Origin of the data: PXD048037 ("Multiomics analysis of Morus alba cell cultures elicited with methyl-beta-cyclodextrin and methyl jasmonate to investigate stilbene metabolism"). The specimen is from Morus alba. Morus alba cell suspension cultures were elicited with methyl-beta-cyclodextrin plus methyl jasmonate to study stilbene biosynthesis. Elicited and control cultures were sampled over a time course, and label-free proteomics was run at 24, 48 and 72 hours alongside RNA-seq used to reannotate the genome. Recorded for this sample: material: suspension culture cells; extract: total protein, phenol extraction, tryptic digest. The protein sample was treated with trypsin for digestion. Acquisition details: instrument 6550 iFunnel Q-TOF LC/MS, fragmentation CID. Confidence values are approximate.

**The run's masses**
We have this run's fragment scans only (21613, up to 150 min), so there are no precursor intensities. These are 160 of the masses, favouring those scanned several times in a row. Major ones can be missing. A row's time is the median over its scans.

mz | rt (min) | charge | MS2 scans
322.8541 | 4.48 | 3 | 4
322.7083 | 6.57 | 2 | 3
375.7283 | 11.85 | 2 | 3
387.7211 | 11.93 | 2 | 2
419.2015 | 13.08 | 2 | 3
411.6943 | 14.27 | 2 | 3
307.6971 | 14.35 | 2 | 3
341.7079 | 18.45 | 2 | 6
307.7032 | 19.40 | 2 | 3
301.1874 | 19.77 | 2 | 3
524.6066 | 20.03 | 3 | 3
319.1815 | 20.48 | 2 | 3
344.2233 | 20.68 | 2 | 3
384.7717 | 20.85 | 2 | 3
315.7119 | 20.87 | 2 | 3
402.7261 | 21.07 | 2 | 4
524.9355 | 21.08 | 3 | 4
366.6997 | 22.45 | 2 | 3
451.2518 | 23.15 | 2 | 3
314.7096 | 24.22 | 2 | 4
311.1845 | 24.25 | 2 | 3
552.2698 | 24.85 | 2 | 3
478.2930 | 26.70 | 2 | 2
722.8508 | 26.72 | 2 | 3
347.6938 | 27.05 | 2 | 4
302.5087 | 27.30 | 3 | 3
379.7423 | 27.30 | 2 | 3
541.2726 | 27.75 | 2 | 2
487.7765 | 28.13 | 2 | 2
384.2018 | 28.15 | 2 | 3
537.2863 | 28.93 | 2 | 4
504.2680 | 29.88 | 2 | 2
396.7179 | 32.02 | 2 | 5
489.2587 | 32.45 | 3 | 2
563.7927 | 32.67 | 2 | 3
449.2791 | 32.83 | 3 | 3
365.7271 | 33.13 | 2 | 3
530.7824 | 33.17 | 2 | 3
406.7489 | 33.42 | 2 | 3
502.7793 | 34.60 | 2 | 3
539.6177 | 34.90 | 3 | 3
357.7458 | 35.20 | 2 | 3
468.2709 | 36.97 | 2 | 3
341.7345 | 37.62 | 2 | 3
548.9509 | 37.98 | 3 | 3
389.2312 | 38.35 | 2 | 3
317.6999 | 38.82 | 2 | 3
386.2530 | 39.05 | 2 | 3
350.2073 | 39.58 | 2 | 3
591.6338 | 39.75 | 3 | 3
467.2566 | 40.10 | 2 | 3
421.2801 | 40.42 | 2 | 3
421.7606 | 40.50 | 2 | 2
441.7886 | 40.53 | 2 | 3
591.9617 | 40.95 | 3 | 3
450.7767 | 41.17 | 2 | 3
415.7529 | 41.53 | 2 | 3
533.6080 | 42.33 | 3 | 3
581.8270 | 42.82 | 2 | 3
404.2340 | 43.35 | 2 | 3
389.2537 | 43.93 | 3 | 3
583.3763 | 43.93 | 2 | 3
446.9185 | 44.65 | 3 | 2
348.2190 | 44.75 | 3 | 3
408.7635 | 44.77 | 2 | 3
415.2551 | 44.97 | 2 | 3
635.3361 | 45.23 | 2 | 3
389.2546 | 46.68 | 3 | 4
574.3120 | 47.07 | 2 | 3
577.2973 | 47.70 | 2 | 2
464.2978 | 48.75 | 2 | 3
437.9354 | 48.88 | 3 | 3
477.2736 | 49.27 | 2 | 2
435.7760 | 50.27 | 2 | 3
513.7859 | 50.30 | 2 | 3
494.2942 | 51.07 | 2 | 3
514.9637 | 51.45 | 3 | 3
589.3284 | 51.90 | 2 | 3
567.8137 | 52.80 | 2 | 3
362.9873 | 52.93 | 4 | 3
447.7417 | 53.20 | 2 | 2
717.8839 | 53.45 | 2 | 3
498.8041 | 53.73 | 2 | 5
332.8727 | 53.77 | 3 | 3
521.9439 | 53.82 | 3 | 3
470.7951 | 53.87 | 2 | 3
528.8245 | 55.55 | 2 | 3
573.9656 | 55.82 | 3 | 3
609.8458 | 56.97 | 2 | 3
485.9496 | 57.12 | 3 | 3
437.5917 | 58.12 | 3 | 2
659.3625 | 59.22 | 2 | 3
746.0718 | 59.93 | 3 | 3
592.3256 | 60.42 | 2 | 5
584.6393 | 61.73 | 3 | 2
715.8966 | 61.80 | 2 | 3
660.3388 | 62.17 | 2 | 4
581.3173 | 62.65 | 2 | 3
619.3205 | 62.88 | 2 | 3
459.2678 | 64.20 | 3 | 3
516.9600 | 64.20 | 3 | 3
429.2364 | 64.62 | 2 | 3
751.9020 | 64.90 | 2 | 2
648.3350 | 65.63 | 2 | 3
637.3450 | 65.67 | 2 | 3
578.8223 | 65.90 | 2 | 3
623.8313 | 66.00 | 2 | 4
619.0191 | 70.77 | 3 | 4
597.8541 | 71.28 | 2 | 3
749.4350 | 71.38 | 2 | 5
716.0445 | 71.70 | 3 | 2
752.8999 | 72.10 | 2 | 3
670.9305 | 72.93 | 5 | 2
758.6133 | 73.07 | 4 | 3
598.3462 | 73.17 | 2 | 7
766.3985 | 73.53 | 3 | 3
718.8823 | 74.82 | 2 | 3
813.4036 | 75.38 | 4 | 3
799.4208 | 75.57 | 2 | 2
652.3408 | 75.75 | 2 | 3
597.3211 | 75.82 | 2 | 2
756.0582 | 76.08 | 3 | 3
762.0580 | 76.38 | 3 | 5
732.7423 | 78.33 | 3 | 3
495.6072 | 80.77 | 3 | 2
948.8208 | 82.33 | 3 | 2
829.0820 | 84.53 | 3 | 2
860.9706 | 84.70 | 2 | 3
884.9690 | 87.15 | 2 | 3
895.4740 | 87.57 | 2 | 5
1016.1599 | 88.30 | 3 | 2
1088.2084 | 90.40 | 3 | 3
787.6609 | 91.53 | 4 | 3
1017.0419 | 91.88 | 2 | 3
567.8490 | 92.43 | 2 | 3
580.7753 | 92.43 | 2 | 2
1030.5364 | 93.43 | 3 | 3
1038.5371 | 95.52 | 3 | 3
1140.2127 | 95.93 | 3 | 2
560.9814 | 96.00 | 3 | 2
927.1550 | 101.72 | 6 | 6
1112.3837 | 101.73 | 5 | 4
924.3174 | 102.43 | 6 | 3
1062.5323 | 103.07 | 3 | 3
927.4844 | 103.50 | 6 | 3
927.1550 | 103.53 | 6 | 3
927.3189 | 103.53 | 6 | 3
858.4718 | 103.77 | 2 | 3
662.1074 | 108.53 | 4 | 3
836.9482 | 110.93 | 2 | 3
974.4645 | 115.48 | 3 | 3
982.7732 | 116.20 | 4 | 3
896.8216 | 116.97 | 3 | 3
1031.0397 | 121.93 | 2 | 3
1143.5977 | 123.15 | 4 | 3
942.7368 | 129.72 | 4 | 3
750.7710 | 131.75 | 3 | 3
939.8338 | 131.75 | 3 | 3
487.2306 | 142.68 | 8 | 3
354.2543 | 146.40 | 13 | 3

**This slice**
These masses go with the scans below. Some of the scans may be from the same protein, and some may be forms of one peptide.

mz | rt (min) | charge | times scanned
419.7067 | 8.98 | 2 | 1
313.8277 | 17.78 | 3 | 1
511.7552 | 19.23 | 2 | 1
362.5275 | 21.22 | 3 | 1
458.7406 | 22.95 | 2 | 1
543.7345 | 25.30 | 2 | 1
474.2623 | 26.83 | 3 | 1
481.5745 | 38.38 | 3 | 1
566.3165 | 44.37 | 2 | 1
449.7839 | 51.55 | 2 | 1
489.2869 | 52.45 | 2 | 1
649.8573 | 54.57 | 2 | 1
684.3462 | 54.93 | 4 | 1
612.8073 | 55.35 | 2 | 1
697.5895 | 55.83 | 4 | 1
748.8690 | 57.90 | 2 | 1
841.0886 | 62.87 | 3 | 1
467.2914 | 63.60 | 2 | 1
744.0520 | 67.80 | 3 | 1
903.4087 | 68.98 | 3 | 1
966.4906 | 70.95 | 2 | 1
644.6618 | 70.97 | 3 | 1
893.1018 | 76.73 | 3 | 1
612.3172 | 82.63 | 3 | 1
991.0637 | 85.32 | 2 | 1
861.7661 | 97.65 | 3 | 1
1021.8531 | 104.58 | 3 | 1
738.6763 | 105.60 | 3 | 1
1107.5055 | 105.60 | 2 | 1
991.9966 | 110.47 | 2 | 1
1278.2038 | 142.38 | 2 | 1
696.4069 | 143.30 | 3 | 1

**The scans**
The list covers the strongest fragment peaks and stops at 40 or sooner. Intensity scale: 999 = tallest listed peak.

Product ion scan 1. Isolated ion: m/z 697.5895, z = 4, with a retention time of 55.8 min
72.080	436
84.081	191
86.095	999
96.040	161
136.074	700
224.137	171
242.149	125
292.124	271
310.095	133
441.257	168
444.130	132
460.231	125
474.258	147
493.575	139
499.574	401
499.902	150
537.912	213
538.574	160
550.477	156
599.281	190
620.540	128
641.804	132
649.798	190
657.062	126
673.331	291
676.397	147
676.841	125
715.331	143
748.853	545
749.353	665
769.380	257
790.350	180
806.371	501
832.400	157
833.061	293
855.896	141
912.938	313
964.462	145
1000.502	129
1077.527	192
Match: GAYPGYAGNLLVDPTTGASYNAHGAHGR - 90%
What each peak is:
* 86.095 = Imm-L/I
* 136.074 = Imm-Y
* 749.353 = y15(2+)+i
* 748.853 = y15(2+)
* 806.371 = y16(2+)
* 72.080 = Imm-V
* 499.574 = y15(3+)
* 292.124 = b3
* 537.912 = y16(3+)
* 1077.527 = b11
* 649.798 = y13(2+)
* 599.281 = y12(2+)
* 964.462 = b10
* 855.896 = y17(2+)

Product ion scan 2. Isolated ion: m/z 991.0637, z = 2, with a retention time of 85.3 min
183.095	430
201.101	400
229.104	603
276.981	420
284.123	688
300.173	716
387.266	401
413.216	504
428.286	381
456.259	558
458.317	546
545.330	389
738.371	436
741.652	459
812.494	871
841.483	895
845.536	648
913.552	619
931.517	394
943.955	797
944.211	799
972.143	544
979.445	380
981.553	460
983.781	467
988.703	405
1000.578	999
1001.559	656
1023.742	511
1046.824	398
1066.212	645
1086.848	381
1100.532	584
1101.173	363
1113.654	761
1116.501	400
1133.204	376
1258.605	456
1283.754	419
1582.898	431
Match: IWVGQNGLLSTPAVSAVIR - 99%
What each peak is:
* 1000.578 = y10
* 841.483 = y17(2+)
* 812.494 = y8
* 1113.654 = y11
* 300.173 = b2
* 913.552 = y9
* 456.259 = b4
* 458.317 = y4
* 413.216 = int(QNGL)
* 981.553 = b9
* 738.371 = b7-NH3
* 1582.898 = y16
* 1283.754 = y13
* 387.266 = y3
* 545.330 = y5

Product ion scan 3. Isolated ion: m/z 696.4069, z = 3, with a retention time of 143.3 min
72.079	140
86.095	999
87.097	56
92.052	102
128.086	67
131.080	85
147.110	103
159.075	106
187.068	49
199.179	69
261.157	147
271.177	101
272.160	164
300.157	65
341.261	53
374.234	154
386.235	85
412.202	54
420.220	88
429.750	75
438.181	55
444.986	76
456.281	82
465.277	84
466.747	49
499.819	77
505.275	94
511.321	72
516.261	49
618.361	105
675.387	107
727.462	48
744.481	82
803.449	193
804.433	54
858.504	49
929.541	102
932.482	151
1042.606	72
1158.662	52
Match: SALFGGVLLALIEGAGIMLNK - 99%
What each peak is:
* 86.095 = Imm-L/I
* 803.449 = y8
* 272.160 = b3
* 374.234 = y3
* 932.482 = y9
* 261.157 = y2
* 72.079 = Imm-V
* 675.387 = y6
* 159.075 = b2
* 618.361 = y5
* 147.110 = y1
* 929.541 = b10
* 505.275 = y4
* 131.080 = y2(2+)
* 1042.606 = b11
* 87.097 = Imm-L/I+i
* 1158.662 = y11
* 858.504 = b9
* 466.747 = y9(2+)
* 187.068 = int(EG)

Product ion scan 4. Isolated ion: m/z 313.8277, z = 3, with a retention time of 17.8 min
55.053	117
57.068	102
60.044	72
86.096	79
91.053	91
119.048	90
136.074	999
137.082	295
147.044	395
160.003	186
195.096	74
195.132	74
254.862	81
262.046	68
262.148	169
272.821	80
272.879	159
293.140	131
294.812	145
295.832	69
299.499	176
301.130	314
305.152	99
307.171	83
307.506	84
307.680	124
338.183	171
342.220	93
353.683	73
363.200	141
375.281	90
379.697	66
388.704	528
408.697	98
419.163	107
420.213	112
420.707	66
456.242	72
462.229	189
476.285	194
Match: YYHLTSR - 99%
What each peak is:
* 136.074 = Imm-Y
* 388.704 = y6(2+)
* 476.285 = y4
* 262.148 = y2
* 363.200 = y3
* 307.171 = y5(2+)
* 86.096 = Imm-L/I
* 60.044 = Imm-S
* 379.697 = y6-H2O(2+)

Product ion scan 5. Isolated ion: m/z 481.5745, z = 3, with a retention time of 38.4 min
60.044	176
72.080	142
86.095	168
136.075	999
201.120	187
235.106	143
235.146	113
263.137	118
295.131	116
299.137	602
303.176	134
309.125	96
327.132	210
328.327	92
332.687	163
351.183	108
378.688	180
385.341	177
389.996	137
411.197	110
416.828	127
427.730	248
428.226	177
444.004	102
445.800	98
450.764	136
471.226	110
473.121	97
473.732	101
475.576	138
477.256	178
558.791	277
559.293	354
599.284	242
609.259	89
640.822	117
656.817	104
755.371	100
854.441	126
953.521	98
Match: YYYVVGVGHTER - 90%
What each peak is:
* 136.075 = Imm-Y
* 299.137 = a2
* 559.293 = y10(2+)+i
* 558.791 = y10(2+)
* 427.730 = y8(2+)
* 599.284 = y5
* 327.132 = b2
* 477.256 = y9(2+)
* 72.080 = Imm-V
* 475.576 = parent-H2O(3+)
* 854.441 = y8
* 263.137 = int(YV)
* 755.371 = y7
* 953.521 = y9
* 309.125 = b2-H2O

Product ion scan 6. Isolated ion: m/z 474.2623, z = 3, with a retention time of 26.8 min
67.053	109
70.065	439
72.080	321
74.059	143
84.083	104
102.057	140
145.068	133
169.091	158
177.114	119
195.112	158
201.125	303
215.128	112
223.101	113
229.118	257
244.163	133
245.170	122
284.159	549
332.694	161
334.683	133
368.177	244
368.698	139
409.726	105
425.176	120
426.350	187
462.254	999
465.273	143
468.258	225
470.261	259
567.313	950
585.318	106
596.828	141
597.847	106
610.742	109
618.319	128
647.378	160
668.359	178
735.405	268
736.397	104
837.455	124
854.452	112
Match: EVVKEPATPPEPK - 99%
What each peak is:
* 567.313 = y5
* 284.159 = y5(2+)
* 70.065 = Imm-P
* 72.080 = Imm-V
* 201.125 = a2
* 735.405 = b7-H2O
* 470.261 = y4
* 229.118 = b2
* 468.258 = parent-H2O(3+)
* 668.359 = y6
* 332.694 = b6-H2O(2+)
* 195.112 = int(PP)
* 74.059 = y1(2+)
* 596.828 = y11(2+)
* 102.057 = a1
* 368.698 = b7-NH3(2+)
* 334.683 = y6(2+)
* 244.163 = y2
* 854.452 = b8
* 585.318 = b5
* 409.726 = y8-H2O(2+)
* 736.397 = b7-NH3

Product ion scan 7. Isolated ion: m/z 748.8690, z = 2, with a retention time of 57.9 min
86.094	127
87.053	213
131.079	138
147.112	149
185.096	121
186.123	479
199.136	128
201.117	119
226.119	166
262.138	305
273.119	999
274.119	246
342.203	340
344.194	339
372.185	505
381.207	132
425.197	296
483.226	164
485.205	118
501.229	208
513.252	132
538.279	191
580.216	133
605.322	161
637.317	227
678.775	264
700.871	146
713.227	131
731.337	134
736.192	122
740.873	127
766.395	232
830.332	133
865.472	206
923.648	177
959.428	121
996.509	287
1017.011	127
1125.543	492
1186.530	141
Match: TGNVEMVEVIYDK - 99%
What each peak is:
* 273.119 = b3
* 372.185 = b4
* 1125.543 = y9
* 342.203 = int(EVI)
* 344.194 = a4
* 262.138 = y2
* 425.197 = y3
* 996.509 = y8
* 766.395 = y6
* 501.229 = b5
* 865.472 = y7
* 538.279 = y4
* 483.226 = b5-H2O
* 147.112 = y1
* 731.337 = b7
* 86.094 = Imm-L/I

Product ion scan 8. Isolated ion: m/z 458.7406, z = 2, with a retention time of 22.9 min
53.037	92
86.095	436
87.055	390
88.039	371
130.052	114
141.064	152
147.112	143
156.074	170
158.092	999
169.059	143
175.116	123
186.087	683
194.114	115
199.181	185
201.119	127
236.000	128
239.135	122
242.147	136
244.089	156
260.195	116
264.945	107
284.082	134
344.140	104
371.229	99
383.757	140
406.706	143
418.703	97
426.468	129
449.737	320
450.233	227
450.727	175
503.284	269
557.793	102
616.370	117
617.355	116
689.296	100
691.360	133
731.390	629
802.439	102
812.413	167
Match: NADLDQIK - 99%
What each peak is:
* 158.092 = a2
* 186.087 = b2
* 731.390 = y6
* 86.095 = Imm-L/I
* 87.055 = a1
* 88.039 = Imm-D
* 449.737 = parent-H2O(2+)
* 503.284 = y4
* 450.233 = parent-NH3(2+)
* 147.112 = y1
* 169.059 = b2-NH3
* 616.370 = y5
* 260.195 = y2
* 802.439 = y7
* 371.229 = y3-NH3

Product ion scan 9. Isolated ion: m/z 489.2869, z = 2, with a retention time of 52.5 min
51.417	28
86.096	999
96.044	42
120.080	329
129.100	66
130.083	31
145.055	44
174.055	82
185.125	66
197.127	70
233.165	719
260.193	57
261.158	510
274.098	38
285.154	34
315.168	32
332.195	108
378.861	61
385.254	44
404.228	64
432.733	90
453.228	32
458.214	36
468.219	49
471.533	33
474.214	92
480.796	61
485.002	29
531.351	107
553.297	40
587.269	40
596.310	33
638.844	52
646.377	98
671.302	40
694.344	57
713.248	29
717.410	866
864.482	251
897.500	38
Match: IFADGTLLK - 99%
What each peak is:
* 86.096 = Imm-L/I
* 717.410 = y7
* 233.165 = a2
* 261.158 = b2
* 120.080 = Imm-F
* 864.482 = y8
* 332.195 = b3
* 531.351 = y5
* 646.377 = y6
* 260.193 = y2
* 587.269 = b6-H2O

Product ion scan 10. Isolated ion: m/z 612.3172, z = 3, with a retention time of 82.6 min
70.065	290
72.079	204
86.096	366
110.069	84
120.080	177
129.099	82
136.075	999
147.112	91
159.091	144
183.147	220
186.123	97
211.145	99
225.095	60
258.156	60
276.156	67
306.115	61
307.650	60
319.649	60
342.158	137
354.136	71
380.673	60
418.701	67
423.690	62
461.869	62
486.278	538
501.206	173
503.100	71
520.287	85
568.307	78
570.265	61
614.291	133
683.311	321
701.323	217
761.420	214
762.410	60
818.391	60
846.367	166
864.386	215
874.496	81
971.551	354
Match: HSEFISYPISLWVEK - 99%
What each peak is:
* 136.075 = Imm-Y
* 486.278 = y8(2+)
* 86.096 = Imm-L/I
* 971.551 = y8
* 683.311 = b6-H2O
* 70.065 = Imm-P
* 183.147 = int(PI-CO)
* 701.323 = b6
* 864.386 = b7
* 761.420 = y6
* 72.079 = Imm-V
* 120.080 = Imm-F
* 501.206 = b4
* 846.367 = b7-H2O
* 159.091 = Imm-W
* 342.158 = b6-H2O(2+)
* 614.291 = b5
* 211.145 = int(PI)
* 147.112 = y1
* 110.069 = Imm-H
* 874.496 = y7
* 354.136 = b3
* 276.156 = y2
* 423.690 = b7-H2O(2+)
* 307.650 = b5(2+)
* 225.095 = b2

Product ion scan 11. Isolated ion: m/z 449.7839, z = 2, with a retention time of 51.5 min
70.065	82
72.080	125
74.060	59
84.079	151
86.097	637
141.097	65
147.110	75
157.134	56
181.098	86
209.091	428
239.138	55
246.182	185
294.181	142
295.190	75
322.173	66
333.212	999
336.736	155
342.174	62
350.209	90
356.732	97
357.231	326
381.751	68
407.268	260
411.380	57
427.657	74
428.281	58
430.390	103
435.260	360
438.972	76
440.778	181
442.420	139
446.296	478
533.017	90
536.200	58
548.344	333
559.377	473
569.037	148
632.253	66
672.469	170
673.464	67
Match: EPILLSVK - 99%
What each peak is:
* 333.212 = y3
* 86.097 = Imm-L/I
* 446.296 = y4
* 559.377 = y5
* 209.091 = b2-H2O
* 435.260 = b4-H2O
* 548.344 = b5-H2O
* 246.182 = y2
* 440.778 = parent-H2O(2+)
* 672.469 = y6
* 336.736 = y6(2+)
* 84.079 = Imm-K-NH3
* 72.080 = Imm-V
* 70.065 = Imm-P
* 147.110 = y1
* 322.173 = b3-H2O
* 428.281 = y4-H2O

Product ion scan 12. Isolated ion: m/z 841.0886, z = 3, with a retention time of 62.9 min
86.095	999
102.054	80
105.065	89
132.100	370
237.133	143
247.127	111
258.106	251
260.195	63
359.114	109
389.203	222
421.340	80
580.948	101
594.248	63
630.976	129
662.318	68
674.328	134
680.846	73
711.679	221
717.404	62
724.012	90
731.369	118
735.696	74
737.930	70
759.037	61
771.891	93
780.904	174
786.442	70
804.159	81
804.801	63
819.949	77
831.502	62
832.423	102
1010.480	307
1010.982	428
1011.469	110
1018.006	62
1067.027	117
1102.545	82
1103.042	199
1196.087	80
Match: VHTVLISTQHDETVTNDEIAADL - 90%
What each peak is:
* 86.095 = Imm-L/I
* 1010.982 = b18(2+)+i
* 132.100 = y1
* 1010.480 = b18(2+)
* 258.106 = int(AAD)
* 389.203 = y4
* 1103.042 = b20(2+)+i
* 780.904 = b14(2+)
* 237.133 = b2
* 731.369 = b13(2+)
* 1067.027 = b19(2+)
* 247.127 = y2
* 771.891 = b14-H2O(2+)
* 1102.545 = b20(2+)
* 102.054 = Imm-E
* 680.846 = b12(2+)

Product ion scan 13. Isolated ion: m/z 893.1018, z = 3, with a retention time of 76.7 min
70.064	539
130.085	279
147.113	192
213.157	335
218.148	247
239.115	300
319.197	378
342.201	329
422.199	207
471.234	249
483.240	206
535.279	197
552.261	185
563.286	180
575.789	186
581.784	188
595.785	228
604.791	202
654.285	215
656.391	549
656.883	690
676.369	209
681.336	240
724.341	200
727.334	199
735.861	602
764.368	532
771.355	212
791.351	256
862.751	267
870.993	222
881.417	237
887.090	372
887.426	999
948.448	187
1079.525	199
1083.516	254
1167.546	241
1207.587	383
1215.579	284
Match: HTGPGILSMANAGPGTNGSQFFICTAK - 99%
What each peak is:
* 887.426 = parent-NH3(3+)
* 735.861 = y14(2+)
* 70.064 = Imm-P
* 764.368 = y15(2+)
* 1207.587 = b13
* 319.197 = y3
* 887.090 = parent-H2O(3+)
* 239.115 = b2
* 1215.579 = y11
* 130.085 = y1-NH3
* 1083.516 = y10-H2O
* 218.148 = y2
* 681.336 = b15(2+)
* 595.785 = b13-NH3(2+)
* 676.369 = b7
* 422.199 = y4
* 483.240 = b10(2+)
* 727.334 = y14-NH3(2+)
* 1079.525 = b11
* 147.113 = y1
* 575.789 = b12(2+)
* 563.286 = b6

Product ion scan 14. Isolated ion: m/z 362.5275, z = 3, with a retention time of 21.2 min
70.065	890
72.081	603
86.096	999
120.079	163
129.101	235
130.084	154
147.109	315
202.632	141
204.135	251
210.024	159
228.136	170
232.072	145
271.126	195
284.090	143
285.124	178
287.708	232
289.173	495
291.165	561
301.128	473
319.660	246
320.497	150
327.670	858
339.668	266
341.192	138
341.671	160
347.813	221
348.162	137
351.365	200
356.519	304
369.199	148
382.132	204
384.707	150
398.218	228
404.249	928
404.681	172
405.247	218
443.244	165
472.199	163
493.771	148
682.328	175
Match: YHNGPLLSGK - 90%
What each peak is:
* 86.096 = Imm-L/I
* 404.249 = y4
* 70.065 = Imm-P
* 291.165 = y3
* 301.128 = b2
* 204.135 = y2
* 129.101 = y1-H2O
* 398.218 = b7(2+)
* 285.124 = b5(2+)
* 682.328 = b6
* 472.199 = b4
* 341.671 = b6(2+)
* 130.084 = y1-NH3
* 202.632 = y4(2+)

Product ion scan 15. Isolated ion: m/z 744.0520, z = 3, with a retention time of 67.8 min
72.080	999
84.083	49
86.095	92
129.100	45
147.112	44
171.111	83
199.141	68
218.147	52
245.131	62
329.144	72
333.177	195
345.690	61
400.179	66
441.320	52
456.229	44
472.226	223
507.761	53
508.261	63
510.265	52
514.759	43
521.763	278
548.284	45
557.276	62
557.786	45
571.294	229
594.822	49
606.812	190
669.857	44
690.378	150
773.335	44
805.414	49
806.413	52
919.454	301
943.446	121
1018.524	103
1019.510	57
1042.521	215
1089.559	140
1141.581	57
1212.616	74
Match: VAASRDDIDVVAVNDPFIDAK - 99%
What each peak is:
* 72.080 = Imm-V
* 919.454 = y8
* 521.763 = b10(2+)
* 571.294 = b11(2+)
* 472.226 = b9(2+)
* 1042.521 = b10
* 333.177 = y3
* 606.812 = b12(2+)
* 690.378 = y6
* 1089.559 = y10
* 943.446 = b9
* 1018.524 = y9
* 86.095 = Imm-L/I
* 171.111 = b2
* 1212.616 = b12
* 329.144 = int(VND)
* 400.179 = int(AVND)
* 345.690 = y6(2+)
* 1141.581 = b11
* 218.147 = y2
* 594.822 = y11(2+)
* 805.414 = y7
* 147.112 = y1

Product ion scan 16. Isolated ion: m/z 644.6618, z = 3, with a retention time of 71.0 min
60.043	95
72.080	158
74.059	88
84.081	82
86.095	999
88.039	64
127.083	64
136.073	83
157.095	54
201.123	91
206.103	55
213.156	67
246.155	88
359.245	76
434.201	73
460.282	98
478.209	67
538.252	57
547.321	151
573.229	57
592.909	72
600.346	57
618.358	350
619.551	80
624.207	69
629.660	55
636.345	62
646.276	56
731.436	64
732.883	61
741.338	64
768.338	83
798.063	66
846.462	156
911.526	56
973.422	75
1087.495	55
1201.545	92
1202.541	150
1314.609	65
Match: YGVNPDPETLDIASTIAR - 99%
What each peak is:
* 86.095 = Imm-L/I
* 618.358 = y6
* 72.080 = Imm-V
* 846.462 = y8
* 547.321 = y5
* 460.282 = y4
* 60.043 = Imm-S
* 1201.545 = b11
* 74.059 = Imm-T
* 246.155 = y2
* 136.073 = Imm-Y
* 359.245 = y3
* 973.422 = b9
* 434.201 = b4
* 1314.609 = b12
* 88.039 = Imm-D
* 731.436 = y7
* 600.346 = y6-H2O
* 646.276 = b6
* 157.095 = int(GV)

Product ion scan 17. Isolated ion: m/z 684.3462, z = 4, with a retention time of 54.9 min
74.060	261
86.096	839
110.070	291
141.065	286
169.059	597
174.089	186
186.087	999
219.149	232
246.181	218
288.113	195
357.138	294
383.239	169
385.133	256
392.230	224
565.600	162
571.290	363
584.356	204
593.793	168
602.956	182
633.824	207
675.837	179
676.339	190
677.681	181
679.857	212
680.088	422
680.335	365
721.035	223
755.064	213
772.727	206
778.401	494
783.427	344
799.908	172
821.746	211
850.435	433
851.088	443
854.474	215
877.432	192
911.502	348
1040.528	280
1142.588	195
Match: ANSEATLGTYKGDATLTEGAAESLHVK - 40%
What each peak is:
* 186.087 = b2
* 86.096 = Imm-L/I
* 169.059 = b2-NH3
* 778.401 = y23(3+)
* 850.435 = y25(3+)
* 680.088 = parent-NH3(4+)
* 680.335 = parent-NH3(4+)+i
* 571.290 = y11(2+)
* 911.502 = y9
* 783.427 = y7
* 110.070 = Imm-H
* 1040.528 = y10
* 74.060 = y1(2+)
* 385.133 = b4-NH3
* 721.035 = y21(3+)
* 246.181 = y2
* 854.474 = y8
* 799.908 = y16(2+)
* 383.239 = y3

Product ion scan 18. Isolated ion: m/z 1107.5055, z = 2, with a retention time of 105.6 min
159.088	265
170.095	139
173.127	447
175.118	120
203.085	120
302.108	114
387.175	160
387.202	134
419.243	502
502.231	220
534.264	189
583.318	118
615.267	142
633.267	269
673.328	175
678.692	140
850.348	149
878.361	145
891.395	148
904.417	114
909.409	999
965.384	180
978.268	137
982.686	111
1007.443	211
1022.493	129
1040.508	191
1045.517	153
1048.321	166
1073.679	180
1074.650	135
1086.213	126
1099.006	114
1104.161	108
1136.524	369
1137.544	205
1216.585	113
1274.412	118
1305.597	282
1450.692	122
Match: SLWDMMNSINLPYDDPFR - 99%
What each peak is:
* 909.409 = y7
* 419.243 = y3
* 173.127 = a2
* 1136.524 = y9
* 1305.597 = b11
* 633.267 = b5
* 502.231 = b4
* 1007.443 = y16(2+)
* 534.264 = y4
* 965.384 = b8
* 891.395 = y7-H2O
* 878.361 = b7
* 387.202 = b3
* 1022.493 = y8
* 1450.692 = y12
* 175.118 = y1

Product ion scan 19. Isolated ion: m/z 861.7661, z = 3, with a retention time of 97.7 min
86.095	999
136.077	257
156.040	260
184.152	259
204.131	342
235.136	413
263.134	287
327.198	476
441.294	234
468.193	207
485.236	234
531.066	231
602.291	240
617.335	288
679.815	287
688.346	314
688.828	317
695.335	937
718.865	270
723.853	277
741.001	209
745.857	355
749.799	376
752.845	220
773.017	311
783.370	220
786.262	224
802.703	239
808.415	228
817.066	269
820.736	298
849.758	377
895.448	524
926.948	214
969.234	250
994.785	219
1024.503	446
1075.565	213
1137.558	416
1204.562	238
Match: VYVGNLSWGVDNAALESLFSEQGK - 90%
What each peak is:
* 86.095 = Imm-L/I
* 695.335 = y6
* 895.448 = y8
* 1024.503 = y9
* 1137.558 = y10
* 745.857 = y14-H2O(2+)
* 204.131 = y2
* 688.828 = y13-NH3(2+)
* 688.346 = y13-H2O(2+)
* 136.077 = Imm-Y
* 808.415 = y7
* 1075.565 = b10

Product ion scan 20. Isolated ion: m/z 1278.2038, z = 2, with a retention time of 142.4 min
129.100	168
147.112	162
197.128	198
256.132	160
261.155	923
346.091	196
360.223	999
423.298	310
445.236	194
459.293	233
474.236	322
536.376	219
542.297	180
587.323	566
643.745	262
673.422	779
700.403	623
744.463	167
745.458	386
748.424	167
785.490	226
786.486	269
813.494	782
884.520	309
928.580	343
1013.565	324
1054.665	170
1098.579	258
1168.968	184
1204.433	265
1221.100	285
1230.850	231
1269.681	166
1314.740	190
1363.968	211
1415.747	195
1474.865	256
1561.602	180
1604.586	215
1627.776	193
Match: GGYPVLIIAEDIEQEALATLVVNK - 99%
What each peak is:
* 360.223 = y3
* 261.155 = y2
* 813.494 = b8
* 673.422 = y6
* 700.403 = b7
* 587.323 = b6
* 928.580 = y9
* 1013.565 = b10
* 474.236 = b5
* 423.298 = int(PVLI)
* 884.520 = b9
* 459.293 = y4
* 785.490 = a8
* 536.376 = int(PVLII)
* 197.128 = int(PV)
* 1314.740 = y12
* 744.463 = y7
* 1269.681 = parent-NH3(2+)
* 147.112 = y1

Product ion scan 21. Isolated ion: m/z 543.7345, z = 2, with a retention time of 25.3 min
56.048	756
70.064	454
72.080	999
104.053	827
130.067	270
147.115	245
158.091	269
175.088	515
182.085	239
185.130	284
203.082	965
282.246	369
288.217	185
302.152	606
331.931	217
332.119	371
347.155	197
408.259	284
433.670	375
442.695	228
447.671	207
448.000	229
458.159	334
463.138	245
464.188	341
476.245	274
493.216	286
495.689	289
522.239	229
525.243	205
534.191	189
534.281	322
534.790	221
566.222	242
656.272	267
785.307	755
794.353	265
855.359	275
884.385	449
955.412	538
Match: MAVEYENCK - 99%
What each peak is:
* 72.080 = Imm-V
* 203.082 = b2
* 104.053 = Imm-M
* 785.307 = y6
* 302.152 = b3
* 955.412 = y8
* 175.088 = a2
* 884.385 = y7
* 493.216 = y4
* 656.272 = y5
* 147.115 = y1
* 442.695 = y7(2+)

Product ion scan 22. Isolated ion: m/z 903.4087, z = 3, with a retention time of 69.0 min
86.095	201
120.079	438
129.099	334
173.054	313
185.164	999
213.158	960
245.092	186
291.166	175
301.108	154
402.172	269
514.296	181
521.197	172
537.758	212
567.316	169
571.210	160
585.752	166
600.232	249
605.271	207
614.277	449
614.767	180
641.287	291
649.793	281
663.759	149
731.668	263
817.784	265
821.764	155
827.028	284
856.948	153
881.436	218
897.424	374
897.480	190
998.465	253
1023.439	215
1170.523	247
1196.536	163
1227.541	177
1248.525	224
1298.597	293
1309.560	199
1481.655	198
Match: VIPGFMC[+57.0215]QGGDFTAGN[+0.9840]GTGGESIYGSK - 85%
What each peak is:
* 185.164 = a2
* 213.158 = b2
* 614.277 = y13(2+)
* 120.079 = Imm-F
* 897.424 = y9
* 173.054 = int(GD)
* 1298.597 = y14
* 641.287 = y14-NH3(2+)
* 649.793 = y14(2+)
* 998.465 = y10
* 1170.523 = y12
* 1248.525 = y25(2+)
* 1023.439 = y21-H2O(2+)
* 605.271 = y13-H2O(2+)
* 86.095 = Imm-L/I
* 1309.560 = b12
* 1481.655 = b14
* 514.296 = b5
* 1227.541 = y13
* 291.166 = y3
* 567.316 = y5

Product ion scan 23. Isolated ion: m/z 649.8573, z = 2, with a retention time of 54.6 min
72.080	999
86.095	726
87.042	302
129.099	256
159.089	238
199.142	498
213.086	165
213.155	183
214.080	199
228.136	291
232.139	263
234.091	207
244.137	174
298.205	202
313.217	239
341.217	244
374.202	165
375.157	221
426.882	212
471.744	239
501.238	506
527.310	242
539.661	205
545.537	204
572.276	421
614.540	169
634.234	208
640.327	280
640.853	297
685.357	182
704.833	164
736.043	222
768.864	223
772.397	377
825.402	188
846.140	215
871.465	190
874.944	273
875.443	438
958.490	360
Match: IGGLSVSLAGPDGR - 99%
What each peak is:
* 72.080 = Imm-V
* 86.095 = Imm-L/I
* 501.238 = y5
* 572.276 = y6
* 772.397 = y8
* 958.490 = y10
* 640.853 = parent-H2O(2+)
* 228.136 = b3
* 232.139 = y2
* 341.217 = b4
* 527.310 = b6
* 871.465 = y9
* 685.357 = y7
* 213.086 = int(PD)

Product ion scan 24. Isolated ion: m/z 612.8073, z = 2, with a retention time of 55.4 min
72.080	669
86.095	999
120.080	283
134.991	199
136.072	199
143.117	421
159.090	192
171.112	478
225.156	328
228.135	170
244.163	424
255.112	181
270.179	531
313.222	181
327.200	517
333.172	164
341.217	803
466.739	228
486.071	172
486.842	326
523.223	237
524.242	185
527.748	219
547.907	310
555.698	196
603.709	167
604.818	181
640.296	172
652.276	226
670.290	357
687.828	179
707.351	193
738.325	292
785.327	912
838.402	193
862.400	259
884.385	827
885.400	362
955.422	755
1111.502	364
Match: IGVAVDFSACSR - 99%
What each peak is:
* 86.095 = Imm-L/I
* 785.327 = y7
* 884.385 = y8
* 341.217 = b4
* 955.422 = y9
* 72.080 = Imm-V
* 270.179 = b3
* 327.200 = int(GVAV)
* 171.112 = b2
* 143.117 = a2
* 1111.502 = y11
* 670.290 = y6
* 120.080 = Imm-F
* 523.223 = y5
* 652.276 = y6-H2O
* 527.748 = y10(2+)
* 313.222 = a4

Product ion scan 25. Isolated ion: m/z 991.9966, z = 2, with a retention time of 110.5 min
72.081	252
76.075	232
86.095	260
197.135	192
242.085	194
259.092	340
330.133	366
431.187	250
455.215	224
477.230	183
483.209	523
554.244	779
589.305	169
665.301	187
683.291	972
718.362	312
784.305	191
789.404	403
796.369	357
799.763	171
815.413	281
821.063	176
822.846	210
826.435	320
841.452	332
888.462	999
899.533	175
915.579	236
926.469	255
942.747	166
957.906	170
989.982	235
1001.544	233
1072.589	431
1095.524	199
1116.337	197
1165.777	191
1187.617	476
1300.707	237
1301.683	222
Match: [-17.0265]-QLEEAEIDAIVAEIEAEK - 99%
What each peak is:
* 888.462 = y8
* 683.291 = b6
* 554.244 = b5
* 483.209 = b4
* 1187.617 = y11
* 1072.589 = y10
* 789.404 = y7
* 796.369 = b7
* 259.092 = int(EE)
* 718.362 = y6
* 815.413 = y15(2+)
* 86.095 = Imm-L/I
* 72.081 = Imm-V
* 1300.707 = y12
* 1001.544 = y9
* 455.215 = a4
* 1095.524 = b10

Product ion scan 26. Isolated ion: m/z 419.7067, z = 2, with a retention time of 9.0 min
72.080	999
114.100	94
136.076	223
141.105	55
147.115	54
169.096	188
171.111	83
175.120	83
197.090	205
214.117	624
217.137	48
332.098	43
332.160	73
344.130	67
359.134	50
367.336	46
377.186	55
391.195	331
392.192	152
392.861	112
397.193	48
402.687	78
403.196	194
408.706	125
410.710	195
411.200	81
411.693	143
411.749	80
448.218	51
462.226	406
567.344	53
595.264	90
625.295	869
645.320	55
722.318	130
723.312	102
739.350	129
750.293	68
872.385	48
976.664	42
Match: VNYATDR - 99%
What each peak is:
* 72.080 = Imm-V
* 625.295 = y5
* 214.117 = b2
* 462.226 = y4
* 391.195 = y3
* 136.076 = Imm-Y
* 197.090 = b2-NH3
* 722.318 = y6-NH3
* 739.350 = y6
* 175.120 = y1
* 411.200 = parent-NH3(2+)
* 377.186 = b3
* 448.218 = b4

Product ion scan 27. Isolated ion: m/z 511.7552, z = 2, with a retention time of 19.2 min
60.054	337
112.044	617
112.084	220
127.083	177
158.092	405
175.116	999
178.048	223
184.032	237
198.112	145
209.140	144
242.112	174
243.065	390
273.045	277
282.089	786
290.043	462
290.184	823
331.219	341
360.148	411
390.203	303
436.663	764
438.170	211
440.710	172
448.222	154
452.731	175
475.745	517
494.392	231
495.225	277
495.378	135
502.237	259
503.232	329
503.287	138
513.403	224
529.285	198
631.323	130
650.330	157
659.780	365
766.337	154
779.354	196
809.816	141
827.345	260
Match: [+27.9949]-VNYATDRR - 90%
What each peak is:
* 175.116 = y1
* 158.092 = y1-NH3
* 331.219 = y2
* 503.232 = parent-NH3(2+)
* 529.285 = y4-H2O
* 242.112 = b2
* 448.222 = y7(2+)

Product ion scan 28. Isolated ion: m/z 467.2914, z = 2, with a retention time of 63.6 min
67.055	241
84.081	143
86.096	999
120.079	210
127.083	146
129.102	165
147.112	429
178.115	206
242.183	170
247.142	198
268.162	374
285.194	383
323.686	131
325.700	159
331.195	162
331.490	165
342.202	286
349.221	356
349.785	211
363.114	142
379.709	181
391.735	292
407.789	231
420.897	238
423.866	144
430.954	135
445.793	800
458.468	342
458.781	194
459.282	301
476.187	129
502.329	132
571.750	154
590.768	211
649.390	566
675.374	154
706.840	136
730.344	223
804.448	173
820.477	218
Match: LK[+43.0058]FLELK - 45%; alternatively IK[+43.0058]FLELK - 45%
The sequence fits with Ile and with Leu.
What each peak is (top candidate):
* 86.096 = Imm-L/I
* 649.390 = y5
* 147.112 = y1
* 285.194 = b2
* 268.162 = b2-NH3
* 820.477 = y6
* 120.079 = Imm-F
* 458.781 = parent-NH3(2+)
* 129.102 = y1-H2O
* 84.081 = Imm-K-NH3
* 502.329 = y4

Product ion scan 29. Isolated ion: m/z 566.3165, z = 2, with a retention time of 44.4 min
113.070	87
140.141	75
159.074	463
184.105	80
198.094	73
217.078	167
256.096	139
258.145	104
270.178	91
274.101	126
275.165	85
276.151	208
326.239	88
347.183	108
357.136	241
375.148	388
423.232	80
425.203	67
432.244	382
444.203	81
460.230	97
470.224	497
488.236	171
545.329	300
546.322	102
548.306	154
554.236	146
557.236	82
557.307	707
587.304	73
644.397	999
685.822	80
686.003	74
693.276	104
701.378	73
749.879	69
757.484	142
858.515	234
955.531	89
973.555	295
Match: GTDTIVLGVEK - 99%
What each peak is:
* 644.397 = y6
* 557.307 = parent-H2O(2+)
* 470.224 = b5-H2O
* 159.074 = b2
* 375.148 = b4
* 432.244 = y4
* 545.329 = y5
* 973.555 = y9
* 357.136 = b4-H2O
* 858.515 = y8
* 276.151 = y2
* 488.236 = b5
* 757.484 = y7
* 256.096 = b3-H2O
* 274.101 = b3
* 258.145 = y2-H2O
* 955.531 = y9-H2O
* 587.304 = b6

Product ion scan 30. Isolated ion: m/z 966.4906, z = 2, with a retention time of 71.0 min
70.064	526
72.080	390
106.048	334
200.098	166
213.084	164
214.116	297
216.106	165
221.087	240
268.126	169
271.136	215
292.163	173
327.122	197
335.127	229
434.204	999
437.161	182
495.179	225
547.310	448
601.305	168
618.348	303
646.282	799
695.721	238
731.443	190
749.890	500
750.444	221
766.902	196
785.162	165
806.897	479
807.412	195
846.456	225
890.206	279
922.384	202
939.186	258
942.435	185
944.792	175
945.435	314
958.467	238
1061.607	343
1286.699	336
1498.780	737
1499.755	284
Same neutral mass as scan 16, in a different charge state and at about the same time. The peaks in common include that scan's b4, b6, y5, y6, y7 and y8.
Match: YGVNPDPETLDIASTIAR - 90%
What each peak is:
* 434.204 = b4
* 646.282 = b6
* 1498.780 = y14
* 70.064 = Imm-P
* 749.890 = y14(2+)
* 806.897 = y15(2+)
* 547.310 = y5
* 72.080 = Imm-V
* 1286.699 = y12
* 618.348 = y6
* 846.456 = y8
* 731.443 = y7
* 292.163 = a3
* 213.084 = int(PD)

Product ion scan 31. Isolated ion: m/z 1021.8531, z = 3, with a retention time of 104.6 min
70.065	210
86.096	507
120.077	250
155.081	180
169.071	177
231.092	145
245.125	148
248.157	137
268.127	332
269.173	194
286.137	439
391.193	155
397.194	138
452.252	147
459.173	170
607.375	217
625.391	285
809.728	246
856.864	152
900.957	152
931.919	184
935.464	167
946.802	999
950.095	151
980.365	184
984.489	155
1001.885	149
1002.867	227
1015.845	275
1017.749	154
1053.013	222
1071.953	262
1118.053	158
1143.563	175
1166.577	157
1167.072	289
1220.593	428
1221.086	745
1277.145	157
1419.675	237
Match: not identified

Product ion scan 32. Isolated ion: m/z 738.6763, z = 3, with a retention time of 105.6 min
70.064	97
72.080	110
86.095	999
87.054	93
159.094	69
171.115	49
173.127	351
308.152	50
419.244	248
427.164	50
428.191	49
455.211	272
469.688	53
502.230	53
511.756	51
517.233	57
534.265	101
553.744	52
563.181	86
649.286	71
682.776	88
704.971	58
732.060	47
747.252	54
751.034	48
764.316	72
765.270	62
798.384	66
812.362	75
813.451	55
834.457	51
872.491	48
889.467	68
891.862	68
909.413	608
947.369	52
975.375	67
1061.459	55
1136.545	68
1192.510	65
Same neutral mass as scan 18, in a different charge state and at about the same time. The peaks in common include that scan's b4, y3, y4, y7 and y9.
Match: SLWDMMNSINLPYDDPFR - 99%
What each peak is:
* 86.095 = Imm-L/I
* 909.413 = y7
* 173.127 = a2
* 455.211 = y7(2+)
* 419.244 = y3
* 534.265 = y4
* 70.064 = Imm-P
* 812.362 = y6
* 764.316 = b6
* 649.286 = y5
* 159.094 = Imm-W
* 1136.545 = y9
* 1192.510 = b10
* 517.233 = y4-NH3
* 1061.459 = b9-NH3
* 502.230 = b4
* 947.369 = b8-H2O
* 511.756 = y8(2+)

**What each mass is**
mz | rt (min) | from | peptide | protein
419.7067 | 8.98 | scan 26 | VNYATDR | Glycine-rich RNA-binding protein 2 (W9RRE1)
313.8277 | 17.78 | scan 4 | YYHLTSR | Protein EXORDIUM (W9R7W8)
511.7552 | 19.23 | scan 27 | [+27.9949]-VNYATDRR | Glycine-rich RNA-binding protein 2 (W9RRE1)
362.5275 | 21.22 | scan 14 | YHNGPLLSGK | Protein EXORDIUM (W9R7W8)
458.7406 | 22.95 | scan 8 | NADLDQIK | SHSP domain-containing protein (W9QR81)
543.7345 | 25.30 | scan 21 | MAVEYENCK | RuBisCO large subunit-binding protein subunit beta (W9QWD3)
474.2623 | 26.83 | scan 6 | EVVKEPATPPEPK | Acetyltransferase component of pyruvate dehydrogenase complex (W9QG40)
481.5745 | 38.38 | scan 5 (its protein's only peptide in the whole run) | YYYVVGVGHTER | Purple acid phosphatase (W9RXW9) (rests on one peptide)
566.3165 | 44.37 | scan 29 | GTDTIVLGVEK | Proteasome subunit alpha type (W9SKJ6)
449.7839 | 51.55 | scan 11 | EPILLSVK | Histone deacetylase HDT1 (W9R3F0)
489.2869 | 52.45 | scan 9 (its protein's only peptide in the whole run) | IFADGTLLK | DUF985 domain-containing protein (W9R6A9) (rests on one peptide)
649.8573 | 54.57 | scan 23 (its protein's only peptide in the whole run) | IGGLSVSLAGPDGR | AT-hook motif nuclear-localized protein (W9RN52) (rests on one peptide)
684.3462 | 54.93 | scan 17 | ANSEATLGTYKGDATLTEGAAESLHVK (only a guess) | -
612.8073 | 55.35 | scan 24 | IGVAVDFSACSR | MaUSP1-like protein (A0A9E8MGS8)
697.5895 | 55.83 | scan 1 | GAYPGYAGNLLVDPTTGASYNAHGAHGR | Protein EXORDIUM (W9R7W8)
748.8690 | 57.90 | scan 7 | TGNVEMVEVIYDK | 29 kDa ribonucleoprotein B (W9S7Q1)
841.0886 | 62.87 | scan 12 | VHTVLISTQHDETVTNDEIAADL | S-adenosylmethionine synthase (W9RAW2)
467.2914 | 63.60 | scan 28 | LK[+43.0058]FLELK (I or L uncertain) | Actin-depolymerizing factor 2 (W9RCV0)
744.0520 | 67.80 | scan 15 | VAASRDDIDVVAVNDPFIDAK | Glyceraldehyde-3-phosphate dehydrogenase (W9R0D7)
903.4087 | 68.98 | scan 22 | VIPGFMC[+57.0215]QGGDFTAGN[+0.9840]GTGGESIYGSK | Peptidyl-prolyl cis-trans isomerase (W9QSX5)
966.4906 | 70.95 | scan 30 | YGVNPDPETLDIASTIAR | MaUSP1-like protein (A0A9E8MGS8)
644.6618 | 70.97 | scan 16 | YGVNPDPETLDIASTIAR | MaUSP1-like protein (A0A9E8MGS8)
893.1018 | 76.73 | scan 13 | HTGPGILSMANAGPGTNGSQFFICTAK | Peptidyl-prolyl cis-trans isomerase (W9QSX5)
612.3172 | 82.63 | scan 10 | HSEFISYPISLWVEK | Heat shock cognate protein 80 (W9RXY8)
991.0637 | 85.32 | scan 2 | IWVGQNGLLSTPAVSAVIR | phosphoglucomutase (alpha-D-glucose-1,6-bisphosphate-dependent) (W9RGV2)
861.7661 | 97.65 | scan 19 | VYVGNLSWGVDNAALESLFSEQGK | 29 kDa ribonucleoprotein B (W9S7Q1)
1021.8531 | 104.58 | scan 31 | unassigned | -
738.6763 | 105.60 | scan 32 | SLWDMMNSINLPYDDPFR | SHSP domain-containing protein (W9QR81)
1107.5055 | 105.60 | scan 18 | SLWDMMNSINLPYDDPFR | SHSP domain-containing protein (W9QR81)
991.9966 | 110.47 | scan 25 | [-17.0265]-QLEEAEIDAIVAEIEAEK | Proteasome subunit alpha type (W9SKJ6)
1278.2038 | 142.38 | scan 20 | GGYPVLIIAEDIEQEALATLVVNK | RuBisCO large subunit-binding protein subunit beta (W9QWD3)
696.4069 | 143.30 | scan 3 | SALFGGVLLALIEGAGIMLNK | Mitochondrial import inner membrane translocase subunit TIM17-2 (W9SV38)

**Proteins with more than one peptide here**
- Scans 1, 4 and 14: 3 peptides of Protein EXORDIUM (L484_012731, W9R7W8, Morus notabilis). These scans cover residues 38-47, 96-102 and 270-297 of its 316 residues.
- Scans 7 and 19: 2 peptides of 29 kDa ribonucleoprotein B (L484_024380, W9S7Q1, Morus notabilis). These scans cover residues 125-137 and 214-237 of its 296 residues.
- Scans 8, 18 and 32: 2 peptides of SHSP domain-containing protein (L484_016474, W9QR81, Morus notabilis). These scans cover residues 32-49 and 142-149 of its 194 residues.
- Scans 13 and 22: 2 peptides of Peptidyl-prolyl cis-trans isomerase (L484_024957, W9QSX5, Morus notabilis). These scans cover residues 64-90 and 100-126 of its 173 residues.
- Scans 16, 24 and 30: 2 peptides of MaUSP1-like protein (A0A9E8MGS8, Morus alba). These scans cover residues 7-18 and 75-92 of its 166 residues.
- Scans 20 and 21: 2 peptides of RuBisCO large subunit-binding protein subunit beta (L484_002945, W9QWD3, Morus notabilis). These scans cover residues 268-276 and 300-323 of its 769 residues.
- Scans 25 and 29: 2 peptides of Proteasome subunit alpha type (L484_026660, W9SKJ6, Morus notabilis). These scans cover residues 38-48 and 208-225 of its 239 residues.
- Scans 26 and 27: 2 peptides of Glycine-rich RNA-binding protein 2 (L484_007114, W9RRE1, Morus notabilis). These scans cover residues 116-123 of its 277 residues.